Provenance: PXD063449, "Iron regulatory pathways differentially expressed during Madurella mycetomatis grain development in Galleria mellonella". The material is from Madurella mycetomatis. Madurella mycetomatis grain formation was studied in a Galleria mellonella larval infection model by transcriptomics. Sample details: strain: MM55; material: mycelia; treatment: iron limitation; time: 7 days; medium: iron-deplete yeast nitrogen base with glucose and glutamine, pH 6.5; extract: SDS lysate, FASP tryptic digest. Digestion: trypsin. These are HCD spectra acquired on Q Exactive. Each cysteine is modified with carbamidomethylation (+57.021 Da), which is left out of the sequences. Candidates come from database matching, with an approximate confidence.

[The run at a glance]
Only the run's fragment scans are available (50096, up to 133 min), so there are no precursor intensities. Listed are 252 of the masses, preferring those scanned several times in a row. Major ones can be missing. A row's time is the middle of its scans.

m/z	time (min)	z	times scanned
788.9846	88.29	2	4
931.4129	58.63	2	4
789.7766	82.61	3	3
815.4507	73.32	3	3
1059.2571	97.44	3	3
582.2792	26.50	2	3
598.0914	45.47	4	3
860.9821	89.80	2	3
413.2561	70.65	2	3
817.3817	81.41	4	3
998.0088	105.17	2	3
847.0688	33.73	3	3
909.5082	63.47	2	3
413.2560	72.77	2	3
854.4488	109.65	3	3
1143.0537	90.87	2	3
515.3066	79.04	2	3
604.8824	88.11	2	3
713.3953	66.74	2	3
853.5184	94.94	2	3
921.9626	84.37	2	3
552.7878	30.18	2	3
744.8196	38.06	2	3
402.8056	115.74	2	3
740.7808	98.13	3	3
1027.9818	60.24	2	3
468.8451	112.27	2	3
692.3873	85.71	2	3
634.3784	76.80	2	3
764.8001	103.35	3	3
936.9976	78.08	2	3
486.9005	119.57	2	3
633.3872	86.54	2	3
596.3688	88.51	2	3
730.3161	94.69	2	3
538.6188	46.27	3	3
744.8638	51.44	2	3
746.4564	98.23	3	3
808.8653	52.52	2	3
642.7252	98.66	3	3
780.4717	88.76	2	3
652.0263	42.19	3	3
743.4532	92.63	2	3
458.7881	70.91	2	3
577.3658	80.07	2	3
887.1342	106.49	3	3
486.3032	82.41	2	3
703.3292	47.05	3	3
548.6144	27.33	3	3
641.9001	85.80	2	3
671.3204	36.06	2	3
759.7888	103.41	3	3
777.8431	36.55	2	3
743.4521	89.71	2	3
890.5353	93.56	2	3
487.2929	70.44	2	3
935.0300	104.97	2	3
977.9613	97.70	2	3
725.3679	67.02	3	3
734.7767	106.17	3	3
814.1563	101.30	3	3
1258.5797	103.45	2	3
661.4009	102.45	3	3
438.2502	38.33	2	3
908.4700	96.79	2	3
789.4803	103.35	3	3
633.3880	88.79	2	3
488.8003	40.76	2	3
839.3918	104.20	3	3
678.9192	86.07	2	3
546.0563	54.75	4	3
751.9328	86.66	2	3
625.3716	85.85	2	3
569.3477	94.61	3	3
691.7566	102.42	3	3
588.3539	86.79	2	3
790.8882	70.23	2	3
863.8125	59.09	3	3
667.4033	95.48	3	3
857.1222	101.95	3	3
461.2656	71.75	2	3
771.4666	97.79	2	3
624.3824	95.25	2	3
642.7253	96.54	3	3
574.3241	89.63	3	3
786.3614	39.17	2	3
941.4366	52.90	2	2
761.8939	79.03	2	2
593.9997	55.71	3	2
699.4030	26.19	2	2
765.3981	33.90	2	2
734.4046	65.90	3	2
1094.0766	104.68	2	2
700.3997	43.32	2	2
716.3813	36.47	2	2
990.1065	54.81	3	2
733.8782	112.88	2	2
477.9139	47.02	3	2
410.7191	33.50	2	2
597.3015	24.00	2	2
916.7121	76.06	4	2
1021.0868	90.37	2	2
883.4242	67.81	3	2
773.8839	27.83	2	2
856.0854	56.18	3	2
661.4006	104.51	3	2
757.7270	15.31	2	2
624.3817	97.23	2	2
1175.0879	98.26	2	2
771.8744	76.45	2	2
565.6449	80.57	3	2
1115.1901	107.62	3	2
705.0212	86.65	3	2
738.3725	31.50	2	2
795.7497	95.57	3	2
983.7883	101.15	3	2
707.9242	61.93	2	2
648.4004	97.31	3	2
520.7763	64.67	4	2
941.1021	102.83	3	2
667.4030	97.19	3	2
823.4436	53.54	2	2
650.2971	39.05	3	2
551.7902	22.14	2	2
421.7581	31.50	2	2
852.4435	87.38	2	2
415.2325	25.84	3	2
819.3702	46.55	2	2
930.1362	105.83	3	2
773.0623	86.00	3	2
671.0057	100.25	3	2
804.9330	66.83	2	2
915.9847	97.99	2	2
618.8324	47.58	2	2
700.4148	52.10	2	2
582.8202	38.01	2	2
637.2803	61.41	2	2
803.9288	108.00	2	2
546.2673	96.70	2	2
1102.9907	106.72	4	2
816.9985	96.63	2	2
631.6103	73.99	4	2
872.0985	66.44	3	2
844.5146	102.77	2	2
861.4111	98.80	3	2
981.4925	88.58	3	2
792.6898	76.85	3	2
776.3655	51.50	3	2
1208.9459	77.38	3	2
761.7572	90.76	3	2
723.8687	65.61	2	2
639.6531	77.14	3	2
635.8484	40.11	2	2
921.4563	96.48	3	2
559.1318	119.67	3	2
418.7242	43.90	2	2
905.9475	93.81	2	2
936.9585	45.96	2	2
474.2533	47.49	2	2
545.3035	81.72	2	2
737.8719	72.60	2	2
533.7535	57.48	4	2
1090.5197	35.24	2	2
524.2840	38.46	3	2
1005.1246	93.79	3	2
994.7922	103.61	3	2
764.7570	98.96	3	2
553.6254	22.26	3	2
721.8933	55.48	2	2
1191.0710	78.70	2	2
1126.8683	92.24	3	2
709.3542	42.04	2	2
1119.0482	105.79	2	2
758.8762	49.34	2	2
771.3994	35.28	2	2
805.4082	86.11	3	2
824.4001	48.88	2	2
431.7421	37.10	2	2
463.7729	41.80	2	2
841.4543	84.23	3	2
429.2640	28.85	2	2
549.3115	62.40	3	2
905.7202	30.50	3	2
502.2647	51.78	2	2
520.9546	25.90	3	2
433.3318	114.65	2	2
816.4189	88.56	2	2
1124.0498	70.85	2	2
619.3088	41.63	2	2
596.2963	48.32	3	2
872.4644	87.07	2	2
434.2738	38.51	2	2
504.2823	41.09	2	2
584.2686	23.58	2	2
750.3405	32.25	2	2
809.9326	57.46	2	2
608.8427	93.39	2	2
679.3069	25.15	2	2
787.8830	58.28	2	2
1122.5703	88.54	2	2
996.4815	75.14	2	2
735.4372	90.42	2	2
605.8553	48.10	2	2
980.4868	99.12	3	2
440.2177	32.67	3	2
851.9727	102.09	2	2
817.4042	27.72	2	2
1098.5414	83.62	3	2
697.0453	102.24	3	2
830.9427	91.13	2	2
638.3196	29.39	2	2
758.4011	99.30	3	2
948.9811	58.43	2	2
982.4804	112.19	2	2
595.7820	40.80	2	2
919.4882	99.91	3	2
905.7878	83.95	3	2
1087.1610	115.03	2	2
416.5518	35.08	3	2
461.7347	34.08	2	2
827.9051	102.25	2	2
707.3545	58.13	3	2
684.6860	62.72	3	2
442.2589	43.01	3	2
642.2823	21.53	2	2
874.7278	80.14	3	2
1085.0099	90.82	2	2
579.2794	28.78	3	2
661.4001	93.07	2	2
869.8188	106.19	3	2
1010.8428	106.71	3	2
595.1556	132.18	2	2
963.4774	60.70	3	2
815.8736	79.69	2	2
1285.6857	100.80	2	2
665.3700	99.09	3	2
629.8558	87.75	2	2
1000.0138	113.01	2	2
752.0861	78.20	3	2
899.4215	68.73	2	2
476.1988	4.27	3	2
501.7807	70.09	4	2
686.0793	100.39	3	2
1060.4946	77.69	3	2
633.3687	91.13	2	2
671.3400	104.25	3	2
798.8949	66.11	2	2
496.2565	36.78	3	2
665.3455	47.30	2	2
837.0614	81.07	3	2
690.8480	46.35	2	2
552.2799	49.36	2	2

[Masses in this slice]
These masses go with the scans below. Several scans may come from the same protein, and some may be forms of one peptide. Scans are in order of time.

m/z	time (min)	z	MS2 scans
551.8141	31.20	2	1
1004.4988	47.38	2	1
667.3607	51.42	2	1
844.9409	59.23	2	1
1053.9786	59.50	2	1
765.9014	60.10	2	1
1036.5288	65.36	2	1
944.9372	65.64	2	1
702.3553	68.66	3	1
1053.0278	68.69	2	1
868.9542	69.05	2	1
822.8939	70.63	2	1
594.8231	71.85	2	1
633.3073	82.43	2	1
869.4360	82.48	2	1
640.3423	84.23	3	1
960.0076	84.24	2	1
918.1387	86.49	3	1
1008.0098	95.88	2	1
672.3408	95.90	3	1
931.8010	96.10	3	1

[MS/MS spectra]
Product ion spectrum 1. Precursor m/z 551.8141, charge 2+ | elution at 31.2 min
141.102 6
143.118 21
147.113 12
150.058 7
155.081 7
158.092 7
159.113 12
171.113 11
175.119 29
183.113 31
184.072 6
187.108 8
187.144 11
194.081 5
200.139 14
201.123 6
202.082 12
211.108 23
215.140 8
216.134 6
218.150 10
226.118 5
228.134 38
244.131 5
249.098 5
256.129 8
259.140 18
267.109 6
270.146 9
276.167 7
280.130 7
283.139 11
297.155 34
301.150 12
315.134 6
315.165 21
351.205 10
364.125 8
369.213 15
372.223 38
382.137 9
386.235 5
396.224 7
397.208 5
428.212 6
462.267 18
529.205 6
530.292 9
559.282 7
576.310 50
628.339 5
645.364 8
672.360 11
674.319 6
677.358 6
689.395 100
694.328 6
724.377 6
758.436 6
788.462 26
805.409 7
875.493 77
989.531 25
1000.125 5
Best match: LNSVLNSVTR
ID confidence: confident
From: Mitochondrial import inner membrane translocase subunit tim23 (MMYC01_203141, A0A175W4X0)
Fragment ions:
- y6, 689.395
- y8, 875.493
- y5, 576.310
- b2, 228.134
- b3-H2O, 297.155
- int(VT-H2O), 183.113
- y1, 175.119
- y7, 788.462
- y9, 989.531
- b2-NH3, 211.108
- b3, 315.165
- y2-NH3, 259.140
- y4, 462.267
- a2, 200.139
- int(SV-CO), 159.113
- int(NS), 202.082
- int(NSV), 301.150
- int(NSV-H2O), 283.139
- int(SV), 187.108
- y2, 276.167
- y5-NH3, 559.282
- b4-H2O, 396.224
- y1-NH3, 158.092
- int(VT), 201.123
- int(NS-H2O), 184.072
- b4-NH3, 397.208

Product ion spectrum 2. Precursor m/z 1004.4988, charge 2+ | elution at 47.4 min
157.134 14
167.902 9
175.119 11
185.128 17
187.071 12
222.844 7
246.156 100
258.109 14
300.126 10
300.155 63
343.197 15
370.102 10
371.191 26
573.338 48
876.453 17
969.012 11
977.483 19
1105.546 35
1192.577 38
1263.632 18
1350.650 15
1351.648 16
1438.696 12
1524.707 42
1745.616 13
Best match: LADALSSSASGATSTDVLDAR
ID confidence: confident
From: Signal recognition particle subunit SRP68 (MMYC01_204399, A0A175W817)
Fragment ions:
- y2, 246.156
- b3, 300.155
- y5, 573.338
- y16, 1524.707
- y12, 1192.577
- y11, 1105.546
- b4, 371.191
- y9, 977.483
- b2, 185.128
- y14 isotope, 1351.648
- y14, 1350.650
- a4, 343.197
- a2, 157.134
- int(ADA), 258.109
- int(AD), 187.071
- y1, 175.119

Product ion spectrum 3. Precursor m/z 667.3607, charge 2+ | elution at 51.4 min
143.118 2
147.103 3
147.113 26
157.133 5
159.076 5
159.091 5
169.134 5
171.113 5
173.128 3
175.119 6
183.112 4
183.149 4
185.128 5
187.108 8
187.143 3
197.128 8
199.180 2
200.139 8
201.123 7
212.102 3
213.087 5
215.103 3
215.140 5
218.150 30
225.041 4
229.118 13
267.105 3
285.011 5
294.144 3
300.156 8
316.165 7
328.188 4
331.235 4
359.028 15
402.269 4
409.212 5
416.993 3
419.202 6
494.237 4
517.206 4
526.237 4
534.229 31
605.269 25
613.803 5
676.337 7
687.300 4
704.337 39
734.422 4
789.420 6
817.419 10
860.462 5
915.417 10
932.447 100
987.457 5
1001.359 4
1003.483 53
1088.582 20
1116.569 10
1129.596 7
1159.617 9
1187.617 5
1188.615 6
Best match: RFDDAVLDAIAK
ID confidence: confident
From: Isocitrate lyase (MMYC01_208095, A0A175VZY6)
Fragment ions:
- b8, 932.447
- b9, 1003.483
- b6, 704.337
- b4, 534.229
- y2, 218.150
- y1, 147.113
- b5, 605.269
- int(LD), 229.118
- b8-NH3, 915.417
- b7, 817.419
- b10, 1116.569
- a11, 1159.617
- int(LDA), 300.156
- y2-H2O, 200.139
- a6, 676.337
- y2-NH3, 201.123
- a7, 789.420
- b11 isotope, 1188.615
- b3, 419.202
- int(AI), 185.128
- b11, 1187.617
- int(AV), 171.113
- int(AI-CO), 157.133
- b7++, 409.212
- y3, 331.235
- b6-NH3, 687.300
- b4-NH3, 517.206
- y4, 402.269
- int(VLD), 328.188
- int(AV-CO), 143.118

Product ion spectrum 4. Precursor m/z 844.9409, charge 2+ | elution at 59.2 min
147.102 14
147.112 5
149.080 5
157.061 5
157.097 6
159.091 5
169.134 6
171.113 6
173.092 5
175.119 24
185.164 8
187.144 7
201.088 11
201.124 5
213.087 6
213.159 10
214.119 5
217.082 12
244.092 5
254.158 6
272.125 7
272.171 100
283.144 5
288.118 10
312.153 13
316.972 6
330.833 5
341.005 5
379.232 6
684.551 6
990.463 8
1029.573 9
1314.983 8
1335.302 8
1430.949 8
Best match: TDAEAATLITTTIDPR
ID confidence: possible
From: Isocitrate lyase (MMYC01_208095, A0A175VZY6), if the peptide is right
Fragment ions:
- y2, 272.171
- y1, 175.119
- b2, 217.082
- int(AE), 201.088
- b3, 288.118
- int(AEA), 272.125
- int(DP), 213.087
- int(AT), 173.092

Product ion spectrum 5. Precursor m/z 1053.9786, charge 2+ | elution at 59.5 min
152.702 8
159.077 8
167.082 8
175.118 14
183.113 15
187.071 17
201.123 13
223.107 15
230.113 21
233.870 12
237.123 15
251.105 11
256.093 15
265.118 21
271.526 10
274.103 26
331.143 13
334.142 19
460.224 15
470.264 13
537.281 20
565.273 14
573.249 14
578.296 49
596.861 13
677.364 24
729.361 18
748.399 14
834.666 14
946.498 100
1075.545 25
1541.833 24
Best match: DASYTYGCLEPTAVTQMAK picked at isotope +1
ID confidence: probable
From: Isocitrate lyase (MMYC01_208095, A0A175VZY6)
Fragment ions:
- y9, 946.498
- y5, 578.296
- b3, 274.103
- y10, 1075.545
- y6, 677.364
- int(TQ), 230.113
- int(YT), 265.118
- b2, 187.071
- int(YT-CO), 237.123
- b3-H2O, 256.093
- y4-NH3, 460.224
- y7, 748.399
- y2-NH3, 201.123
- int(GCL), 331.143
- int(PTAVT), 470.264
- a2, 159.077

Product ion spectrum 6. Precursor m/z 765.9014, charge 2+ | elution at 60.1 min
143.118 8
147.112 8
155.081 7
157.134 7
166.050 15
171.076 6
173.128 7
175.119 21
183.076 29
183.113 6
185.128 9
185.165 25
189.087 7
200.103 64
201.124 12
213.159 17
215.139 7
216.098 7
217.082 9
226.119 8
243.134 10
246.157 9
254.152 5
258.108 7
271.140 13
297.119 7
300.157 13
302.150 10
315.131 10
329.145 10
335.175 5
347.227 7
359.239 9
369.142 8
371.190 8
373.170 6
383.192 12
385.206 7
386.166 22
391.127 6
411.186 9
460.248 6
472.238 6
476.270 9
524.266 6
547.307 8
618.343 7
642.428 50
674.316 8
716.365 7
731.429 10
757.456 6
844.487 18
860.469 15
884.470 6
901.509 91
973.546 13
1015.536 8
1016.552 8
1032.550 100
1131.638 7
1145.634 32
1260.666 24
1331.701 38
Best match: AQADIMGSDLVAIAR
ID confidence: confident
From: Isocitrate lyase (MMYC01_208095, A0A175VZY6)
Fragment ions:
- y10, 1032.550
- y9, 901.509
- b2, 200.103
- y6, 642.428
- y13, 1331.701
- y11, 1145.634
- b2-NH3, 183.076
- int(LV-CO), 185.165
- y12, 1260.666
- b4, 386.166
- y1, 175.119
- y8, 844.487
- int(LV), 213.159
- b3, 271.140
- int(ADI), 300.157
- int(QAD), 315.131
- y2, 246.157
- int(AI), 185.128
- y3, 359.239
- b4-NH3, 369.142
- int(AI-CO), 157.134
- int(GSDL), 373.170
- int(MGSD), 391.127
- y7, 757.456

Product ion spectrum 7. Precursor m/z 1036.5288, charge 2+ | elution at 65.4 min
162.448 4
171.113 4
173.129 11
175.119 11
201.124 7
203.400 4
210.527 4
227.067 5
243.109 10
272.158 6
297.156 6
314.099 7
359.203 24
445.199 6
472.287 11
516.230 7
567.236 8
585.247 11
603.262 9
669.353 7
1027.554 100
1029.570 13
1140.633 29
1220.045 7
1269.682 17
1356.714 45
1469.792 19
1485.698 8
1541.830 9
Best match: SLEDSALSELPGSQSVLPSR
ID confidence: confident
From: Mitochondrial import inner membrane translocase subunit tim23 (MMYC01_203141, A0A175W4X0)
Fragment ions:
- y10, 1027.554
- y13, 1356.714
- y11, 1140.633
- y3, 359.203
- y14, 1469.792
- y12, 1269.682
- y1, 175.119
- a2, 173.129
- y4, 472.287
- b6-H2O, 585.247
- b6, 603.262
- b2, 201.124
- int(SAL), 272.158

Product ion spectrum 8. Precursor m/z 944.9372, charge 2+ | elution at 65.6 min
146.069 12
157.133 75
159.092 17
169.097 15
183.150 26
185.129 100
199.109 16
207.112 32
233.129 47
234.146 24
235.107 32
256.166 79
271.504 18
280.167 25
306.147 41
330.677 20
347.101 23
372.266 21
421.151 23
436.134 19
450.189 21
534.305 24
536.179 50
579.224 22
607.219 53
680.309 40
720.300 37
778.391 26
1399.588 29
Best match: AIAYAPYCDAIWMESK
ID confidence: probable
From: Isocitrate lyase (MMYC01_208095, A0A175VZY6)
Fragment ions:
- b2, 185.129
- b3, 256.166
- a2, 157.133
- int(PYCDA), 607.219
- int(PYCD), 536.179
- int(AYA), 306.147
- y5, 680.309
- int(PYCDAI), 720.300
- y2, 234.146
- int(PYC), 421.151
- int(CDA), 347.101
- Imm-W, 159.092

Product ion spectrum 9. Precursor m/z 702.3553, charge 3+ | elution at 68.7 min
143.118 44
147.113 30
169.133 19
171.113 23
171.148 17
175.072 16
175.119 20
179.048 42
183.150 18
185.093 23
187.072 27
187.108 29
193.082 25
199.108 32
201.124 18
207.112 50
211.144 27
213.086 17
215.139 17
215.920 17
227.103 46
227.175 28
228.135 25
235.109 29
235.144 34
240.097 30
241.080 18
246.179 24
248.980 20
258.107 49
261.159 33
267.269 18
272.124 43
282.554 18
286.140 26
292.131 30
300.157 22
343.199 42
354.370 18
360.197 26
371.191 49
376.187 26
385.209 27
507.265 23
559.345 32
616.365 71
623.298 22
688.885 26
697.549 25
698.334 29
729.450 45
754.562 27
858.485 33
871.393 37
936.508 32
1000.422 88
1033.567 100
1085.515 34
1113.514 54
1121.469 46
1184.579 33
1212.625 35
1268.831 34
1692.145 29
Best match: AYGELVQEPEMELGVDVVK
ID confidence: probable
From: Isocitrate lyase (MMYC01_208095, A0A175VZY6)
Fragment ions:
- y6, 616.365
- a2, 207.112
- y7, 729.450
- y8, 858.485
- y5, 559.345
- b3, 292.131
- y1, 147.113
- b2, 235.109
- y2, 246.179

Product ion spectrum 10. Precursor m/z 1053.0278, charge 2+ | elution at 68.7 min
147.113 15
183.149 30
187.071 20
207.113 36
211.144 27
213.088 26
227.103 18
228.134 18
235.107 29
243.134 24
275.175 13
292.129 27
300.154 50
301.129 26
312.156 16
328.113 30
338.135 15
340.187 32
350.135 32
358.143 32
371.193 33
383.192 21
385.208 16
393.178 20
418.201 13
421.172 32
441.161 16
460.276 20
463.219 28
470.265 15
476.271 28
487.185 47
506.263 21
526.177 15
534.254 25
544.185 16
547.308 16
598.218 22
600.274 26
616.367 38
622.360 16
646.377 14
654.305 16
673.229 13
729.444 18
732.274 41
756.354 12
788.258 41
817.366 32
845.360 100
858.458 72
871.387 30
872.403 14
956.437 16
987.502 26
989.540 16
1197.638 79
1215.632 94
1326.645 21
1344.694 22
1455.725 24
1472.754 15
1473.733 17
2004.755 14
Same neutral mass as scan 9, at another charge and at about the same time. Recurring here: scan 9's b2, b3, y1, y6 and y7.
Best match: AYGELVQEPEMELGVDVVK
ID confidence: confident
From: Isocitrate lyase (MMYC01_208095, A0A175VZY6)
Fragment ions:
- y11, 1215.632
- int(GEL), 300.154
- int(EPEM), 487.185
- y6, 616.367
- a2, 207.113
- int(GVDV), 371.193
- int(YGE), 350.135
- b4, 421.172
- int(PEM), 358.143
- b2, 235.107
- int(YGEL), 463.219
- b3, 292.129
- int(PEMEL), 600.274
- b5, 534.254
- y13-NH3, 1455.725
- y12-H2O, 1326.645
- a5, 506.263
- a4, 393.178
- y4, 460.276
- y7, 729.444
- y9, 989.540
- int(LGVD), 385.208
- int(ELVQ), 470.265
- y1, 147.113
- b8-H2O, 872.403

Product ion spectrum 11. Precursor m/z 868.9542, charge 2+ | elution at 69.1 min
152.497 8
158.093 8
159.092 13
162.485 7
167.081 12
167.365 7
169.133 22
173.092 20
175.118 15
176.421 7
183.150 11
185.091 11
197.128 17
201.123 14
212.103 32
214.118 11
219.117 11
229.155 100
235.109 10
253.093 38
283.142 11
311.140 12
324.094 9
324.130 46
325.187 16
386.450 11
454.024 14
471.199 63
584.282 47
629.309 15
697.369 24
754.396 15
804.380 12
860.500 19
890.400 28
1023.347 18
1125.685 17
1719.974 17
Best match: DHAFIIGSTNPNLQPL
ID confidence: probable
From: Isocitrate lyase (MMYC01_208095, A0A175VZY6)
Fragment ions:
- y2, 229.155
- b4, 471.199
- b5, 584.282
- b3, 324.130
- b2, 253.093
- int(NP), 212.103
- b6, 697.369
- int(PNL), 325.187
- b7, 754.396

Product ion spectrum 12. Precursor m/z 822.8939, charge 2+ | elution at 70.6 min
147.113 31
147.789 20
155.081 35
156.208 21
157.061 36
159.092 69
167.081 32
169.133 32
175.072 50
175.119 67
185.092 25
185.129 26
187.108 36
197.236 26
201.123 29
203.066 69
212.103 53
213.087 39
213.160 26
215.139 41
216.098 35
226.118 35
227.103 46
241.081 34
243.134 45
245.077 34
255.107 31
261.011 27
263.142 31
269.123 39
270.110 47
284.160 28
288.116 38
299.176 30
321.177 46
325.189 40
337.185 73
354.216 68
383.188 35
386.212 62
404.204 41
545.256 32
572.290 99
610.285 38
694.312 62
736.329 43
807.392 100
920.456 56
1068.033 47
Best match: GPGGLEDVLANWDSSK
ID confidence: likely
From: Aromatic/aminoadipate aminotransferase 1 (MMYC01_205369, A0A175W1Q7), if the peptide is right
Fragment ions:
- Imm-W, 159.092
- y8, 920.456
- b3, 212.103
- y3, 321.177
- y6, 736.329
- b4, 269.123
- b2, 155.081
- y1, 147.113

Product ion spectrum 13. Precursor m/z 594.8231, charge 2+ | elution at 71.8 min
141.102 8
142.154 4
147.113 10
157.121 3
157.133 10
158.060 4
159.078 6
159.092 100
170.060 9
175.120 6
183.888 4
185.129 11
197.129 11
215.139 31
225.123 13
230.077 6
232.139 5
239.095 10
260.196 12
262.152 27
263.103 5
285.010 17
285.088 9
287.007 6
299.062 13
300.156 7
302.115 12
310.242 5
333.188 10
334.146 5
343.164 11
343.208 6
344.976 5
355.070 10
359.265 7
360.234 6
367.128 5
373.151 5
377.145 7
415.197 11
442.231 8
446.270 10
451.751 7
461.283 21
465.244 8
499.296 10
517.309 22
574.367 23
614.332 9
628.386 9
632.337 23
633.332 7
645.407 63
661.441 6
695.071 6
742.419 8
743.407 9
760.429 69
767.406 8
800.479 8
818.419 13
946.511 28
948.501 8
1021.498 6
Best match: [Acetyl]-SIWDALTGRK
ID confidence: confident
From: Mitochondrial import inner membrane translocase subunit tim23 (MMYC01_203141, A0A175W4X0)
Fragment ions:
- Imm-W, 159.092
- y7, 760.429
- y6, 645.407
- a2, 215.139
- y8, 946.511
- y5, 574.367
- y4, 461.283
- b2-H2O, 225.123
- int(WD), 302.115
- int(AL), 185.129
- int(IWD), 415.197
- int(AL-CO), 157.133
- y1, 147.113
- y7-NH3, 743.407
- y7-H2O, 742.419
- y8-NH3++, 465.244
- int(DAL), 300.156
- int(TG), 159.078
- y3, 360.234
- y3-NH3, 343.208
- int(WDA), 373.151

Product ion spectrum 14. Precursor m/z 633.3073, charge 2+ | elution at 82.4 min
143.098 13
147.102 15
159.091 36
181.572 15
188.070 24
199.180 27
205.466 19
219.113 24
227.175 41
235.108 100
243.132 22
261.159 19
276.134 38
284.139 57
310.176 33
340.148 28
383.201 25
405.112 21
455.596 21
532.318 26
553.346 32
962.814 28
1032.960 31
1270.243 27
Best match: not identified

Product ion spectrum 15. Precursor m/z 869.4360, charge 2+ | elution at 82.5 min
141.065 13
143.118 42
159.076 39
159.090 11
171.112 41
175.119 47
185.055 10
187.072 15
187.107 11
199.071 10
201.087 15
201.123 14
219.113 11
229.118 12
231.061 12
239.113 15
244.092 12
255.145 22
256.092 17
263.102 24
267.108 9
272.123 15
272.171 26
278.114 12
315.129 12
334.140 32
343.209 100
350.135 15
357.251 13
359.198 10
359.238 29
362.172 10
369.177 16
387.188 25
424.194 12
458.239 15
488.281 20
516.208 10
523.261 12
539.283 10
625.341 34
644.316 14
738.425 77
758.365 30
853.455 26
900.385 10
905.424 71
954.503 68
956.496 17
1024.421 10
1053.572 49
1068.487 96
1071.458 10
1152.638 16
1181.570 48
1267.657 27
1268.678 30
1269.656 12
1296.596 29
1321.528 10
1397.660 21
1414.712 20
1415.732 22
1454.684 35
Best match: GILGTDIYFNWDAPR
ID confidence: confident
From: Isocitrate lyase (MMYC01_208095, A0A175VZY6)
Fragment ions:
- y3, 343.209
- y8, 1068.487
- y7, 905.424
- y9, 1181.570
- y1, 175.119
- a2, 143.118
- b2, 171.112
- int(GT), 159.076
- y12, 1454.684
- y6, 758.365
- y10, 1296.596
- y2, 272.171
- int(LGTD), 387.188
- y2-NH3, 255.145
- y11, 1397.660
- y4, 458.239
- int(DI-CO), 201.123
- y5, 644.316
- int(GT-H2O), 141.065
- int(DI), 229.118
- Imm-W, 159.090
- b6-H2O, 539.283
Looks chimeric with: DAYNEAVHTGQVDDDGVEAAFDVVTDIHEAIR, charge 4, m/z 868.65; its peaks: b2 187.072, b3 350.135, y3 359.238, y4 488.281, y5 625.341, y6 738.425, y7 853.455, b8 900.385, y8 954.503, y9 1053.572, y10 1152.638, y11 1267.657

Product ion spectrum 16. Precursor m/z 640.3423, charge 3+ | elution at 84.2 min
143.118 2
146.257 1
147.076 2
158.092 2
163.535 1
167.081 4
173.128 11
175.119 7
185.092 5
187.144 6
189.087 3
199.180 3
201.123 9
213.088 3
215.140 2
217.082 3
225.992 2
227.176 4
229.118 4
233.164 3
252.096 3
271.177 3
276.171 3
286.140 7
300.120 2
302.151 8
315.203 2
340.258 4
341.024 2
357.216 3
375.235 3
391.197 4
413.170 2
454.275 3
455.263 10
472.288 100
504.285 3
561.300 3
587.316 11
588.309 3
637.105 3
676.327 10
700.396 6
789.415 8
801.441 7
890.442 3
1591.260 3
Best match: GDIFKDLLSETIDPSIR
ID confidence: confident
From: Signal recognition particle subunit SRP68 (MMYC01_204399, A0A175W817)
Fragment ions:
- y4, 472.288
- int(LS-CO), 173.128
- y5, 587.316
- b6, 676.327
- y4-NH3, 455.263
- int(LS), 201.123
- b7, 789.415
- y1, 175.119
- b3, 286.140
- y7, 801.441
- int(TI-CO), 187.144
- y6, 700.396
- int(PS), 185.092
- int(DI), 229.118
- int(LL), 227.176
- int(FKD), 391.197
- int(PS-H2O), 167.081
- int(DIFK), 504.285
- int(SE), 217.082
- int(KDL), 357.216
- int(LL-CO), 199.180
- y3, 375.235
- int(DP), 213.088
- int(FK), 276.171
- int(SE-CO), 189.087
- y4-H2O, 454.275
- b5, 561.300
- y2-NH3, 271.177
- y1-NH3, 158.092
- int(DPS), 300.120
- int(TI), 215.140

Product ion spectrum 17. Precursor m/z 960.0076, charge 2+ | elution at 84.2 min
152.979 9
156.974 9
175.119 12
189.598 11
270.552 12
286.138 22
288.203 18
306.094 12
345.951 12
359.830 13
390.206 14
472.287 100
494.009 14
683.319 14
The same neutral mass as scan 16, in a different charge state and at about the same time. Shared peaks include scan 16's b3, y1 and y4.
Best match: GDIFKDLLSETIDPSIR
ID confidence: probable
From: Signal recognition particle subunit SRP68 (MMYC01_204399, A0A175W817)
Fragment ions:
- y4, 472.287
- b3, 286.138
- y2, 288.203
- y1, 175.119

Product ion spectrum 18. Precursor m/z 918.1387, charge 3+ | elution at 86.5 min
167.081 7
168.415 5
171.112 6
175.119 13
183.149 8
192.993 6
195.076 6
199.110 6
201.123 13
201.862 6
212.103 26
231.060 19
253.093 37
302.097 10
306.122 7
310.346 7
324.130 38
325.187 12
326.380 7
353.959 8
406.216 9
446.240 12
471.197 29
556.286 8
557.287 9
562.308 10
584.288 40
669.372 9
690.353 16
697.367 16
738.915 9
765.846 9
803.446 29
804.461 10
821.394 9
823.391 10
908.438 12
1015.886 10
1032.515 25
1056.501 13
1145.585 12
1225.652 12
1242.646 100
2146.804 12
Best match: DHAFIIGSTNPNLQPLNDLMLAAER picked at isotope +2
ID confidence: confident
From: Isocitrate lyase (MMYC01_208095, A0A175VZY6)
Fragment ions:
- y11, 1242.646
- b5, 584.288
- b3, 324.130
- b2, 253.093
- b4, 471.197
- y7, 803.446
- int(NP), 212.103
- y9, 1032.515
- y6, 690.353
- b6, 697.367
- y1, 175.119
- b10, 1056.501
- y4, 446.240
- int(PNL), 325.187
- y10, 1145.585
- b17-NH3++, 908.438
- a6, 669.372
- a5 isotope, 557.287
- a5, 556.286
- b3-H2O, 306.122
- int(IG), 171.112

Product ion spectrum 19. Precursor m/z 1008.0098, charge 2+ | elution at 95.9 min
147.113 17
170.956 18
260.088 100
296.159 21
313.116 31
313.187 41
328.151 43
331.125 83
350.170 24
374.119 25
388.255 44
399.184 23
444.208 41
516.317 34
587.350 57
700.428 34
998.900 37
Best match: SGDALQAIEDEWLAQAGLK
ID confidence: probable
From: Isocitrate lyase (MMYC01_208095, A0A175VZY6)
Fragment ions:
- b3, 260.088
- b4, 331.125
- y6, 587.350
- y4, 388.255
- b5, 444.208
- int(ALQ), 313.187
- y7, 700.428
- y5, 516.317
- b4-H2O, 313.116
- int(EDE), 374.119
- y1, 147.113

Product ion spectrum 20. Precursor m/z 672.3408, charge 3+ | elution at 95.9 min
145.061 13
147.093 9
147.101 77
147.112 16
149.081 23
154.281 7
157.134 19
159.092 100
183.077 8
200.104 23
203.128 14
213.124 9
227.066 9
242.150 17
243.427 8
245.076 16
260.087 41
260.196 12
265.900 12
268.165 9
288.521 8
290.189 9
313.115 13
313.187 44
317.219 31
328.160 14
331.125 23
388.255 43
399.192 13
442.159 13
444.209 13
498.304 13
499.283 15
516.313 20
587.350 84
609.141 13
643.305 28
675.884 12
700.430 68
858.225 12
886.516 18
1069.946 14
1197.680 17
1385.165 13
The same neutral mass as scan 19, at another charge and at about the same time. Recurring here: scan 19's b3, b4, b5, y1, y4, y5, y6 and y7.
Best match: SGDALQAIEDEWLAQAGLK
ID confidence: confident
From: Isocitrate lyase (MMYC01_208095, A0A175VZY6)
Fragment ions:
- Imm-W, 159.092
- y6, 587.350
- y7, 700.430
- int(ALQ), 313.187
- y4, 388.255
- b3, 260.087
- y3, 317.219
- b7, 643.305
- b4, 331.125
- int(QA), 200.104
- y5, 516.313
- y8, 886.516
- int(LQ), 242.150
- y1, 147.112
- int(ED), 245.076
- y5-NH3, 499.283
- int(AQAG), 328.160
- b4-H2O, 313.115
- b5, 444.209
- b2, 145.061
- y2, 260.196
- int(ED-H2O), 227.066

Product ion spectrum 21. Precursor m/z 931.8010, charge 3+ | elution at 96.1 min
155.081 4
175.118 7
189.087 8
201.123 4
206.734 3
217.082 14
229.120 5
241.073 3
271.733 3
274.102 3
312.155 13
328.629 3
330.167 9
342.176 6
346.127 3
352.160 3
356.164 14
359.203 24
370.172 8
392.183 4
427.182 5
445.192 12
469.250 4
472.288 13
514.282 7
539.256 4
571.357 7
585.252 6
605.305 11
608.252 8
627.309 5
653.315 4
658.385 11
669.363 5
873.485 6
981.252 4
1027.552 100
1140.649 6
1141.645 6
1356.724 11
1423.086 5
Best match: DTLDYLSLEDSALSELPGSQSVLPSR picked at isotope +1
ID confidence: confident
From: Mitochondrial import inner membrane translocase subunit tim23 (MMYC01_203141, A0A175W4X0)
Fragment ions:
- y10, 1027.552
- y3, 359.203
- b2, 217.082
- b3-H2O, 312.155
- y4, 472.288
- b4, 445.192
- y6, 658.385
- y13, 1356.724
- b3, 330.167
- int(PGSQ), 370.172
- a2, 189.087
- b5, 608.252
- y1, 175.118
- y5, 571.357
- y10++, 514.282
- y11 isotope, 1141.645
- y11, 1140.649
- y8, 873.485
- y3-NH3, 342.176
- int(LD), 229.120
- b4-H2O, 427.182
- int(LDY), 392.183
- int(PG), 155.081
- int(LS), 201.123
- int(DSA), 274.102

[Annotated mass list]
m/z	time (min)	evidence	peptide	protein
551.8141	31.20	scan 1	LNSVLNSVTR	Mitochondrial import inner membrane translocase subunit tim23 (A0A175W4X0)
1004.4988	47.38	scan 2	LADALSSSASGATSTDVLDAR	Signal recognition particle subunit SRP68 (A0A175W817)
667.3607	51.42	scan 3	RFDDAVLDAIAK	Isocitrate lyase (A0A175VZY6)
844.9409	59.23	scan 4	TDAEAATLITTTIDPR (only a guess)	Isocitrate lyase (A0A175VZY6), if the peptide is right
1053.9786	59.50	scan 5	DASYTYGCLEPTAVTQMAK picked at isotope +1	Isocitrate lyase (A0A175VZY6)
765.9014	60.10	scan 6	AQADIMGSDLVAIAR	Isocitrate lyase (A0A175VZY6)
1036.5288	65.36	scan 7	SLEDSALSELPGSQSVLPSR	Mitochondrial import inner membrane translocase subunit tim23 (A0A175W4X0)
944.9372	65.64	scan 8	AIAYAPYCDAIWMESK	Isocitrate lyase (A0A175VZY6)
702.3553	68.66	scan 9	AYGELVQEPEMELGVDVVK	Isocitrate lyase (A0A175VZY6)
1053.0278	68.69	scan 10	AYGELVQEPEMELGVDVVK	Isocitrate lyase (A0A175VZY6)
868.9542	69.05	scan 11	DHAFIIGSTNPNLQPL	Isocitrate lyase (A0A175VZY6)
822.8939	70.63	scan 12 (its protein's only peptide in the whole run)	GPGGLEDVLANWDSSK (uncertain)	Aromatic/aminoadipate aminotransferase 1 (A0A175W1Q7), if the peptide is right (rests on one peptide)
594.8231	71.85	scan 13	[Acetyl]-SIWDALTGRK	Mitochondrial import inner membrane translocase subunit tim23 (A0A175W4X0)
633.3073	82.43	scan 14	unassigned	-
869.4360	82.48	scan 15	GILGTDIYFNWDAPR	Isocitrate lyase (A0A175VZY6)
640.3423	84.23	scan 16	GDIFKDLLSETIDPSIR	Signal recognition particle subunit SRP68 (A0A175W817)
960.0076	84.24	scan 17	GDIFKDLLSETIDPSIR	Signal recognition particle subunit SRP68 (A0A175W817)
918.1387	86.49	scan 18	DHAFIIGSTNPNLQPLNDLMLAAER picked at isotope +2	Isocitrate lyase (A0A175VZY6)
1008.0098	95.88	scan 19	SGDALQAIEDEWLAQAGLK	Isocitrate lyase (A0A175VZY6)
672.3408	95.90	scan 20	SGDALQAIEDEWLAQAGLK	Isocitrate lyase (A0A175VZY6)
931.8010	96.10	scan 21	DTLDYLSLEDSALSELPGSQSVLPSR picked at isotope +1	Mitochondrial import inner membrane translocase subunit tim23 (A0A175W4X0)

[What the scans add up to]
- Scans 1, 7, 13 and 21: 4 peptides of Mitochondrial import inner membrane translocase subunit tim23 (MMYC01_203141, A0A175W4X0). These scans cover residues 2-11, 72-97 and 139-148 of its 238 residues.
- Scans 2, 16 and 17: 2 peptides of Signal recognition particle subunit SRP68 (MMYC01_204399, A0A175W817). These scans cover residues 116-136 and 176-192 of its 612 residues.
- Scans 3, 5, 6, 8, 9, 10, 11, 15, 18, 19 and 20: 9 peptides of Isocitrate lyase (MMYC01_208095, A0A175VZY6). These scans cover residues 80-98, 238-252, 269-293, 297-327, 360-374, 393-408 and 493-511 of its 548 residues. Scan 4 may belong here too.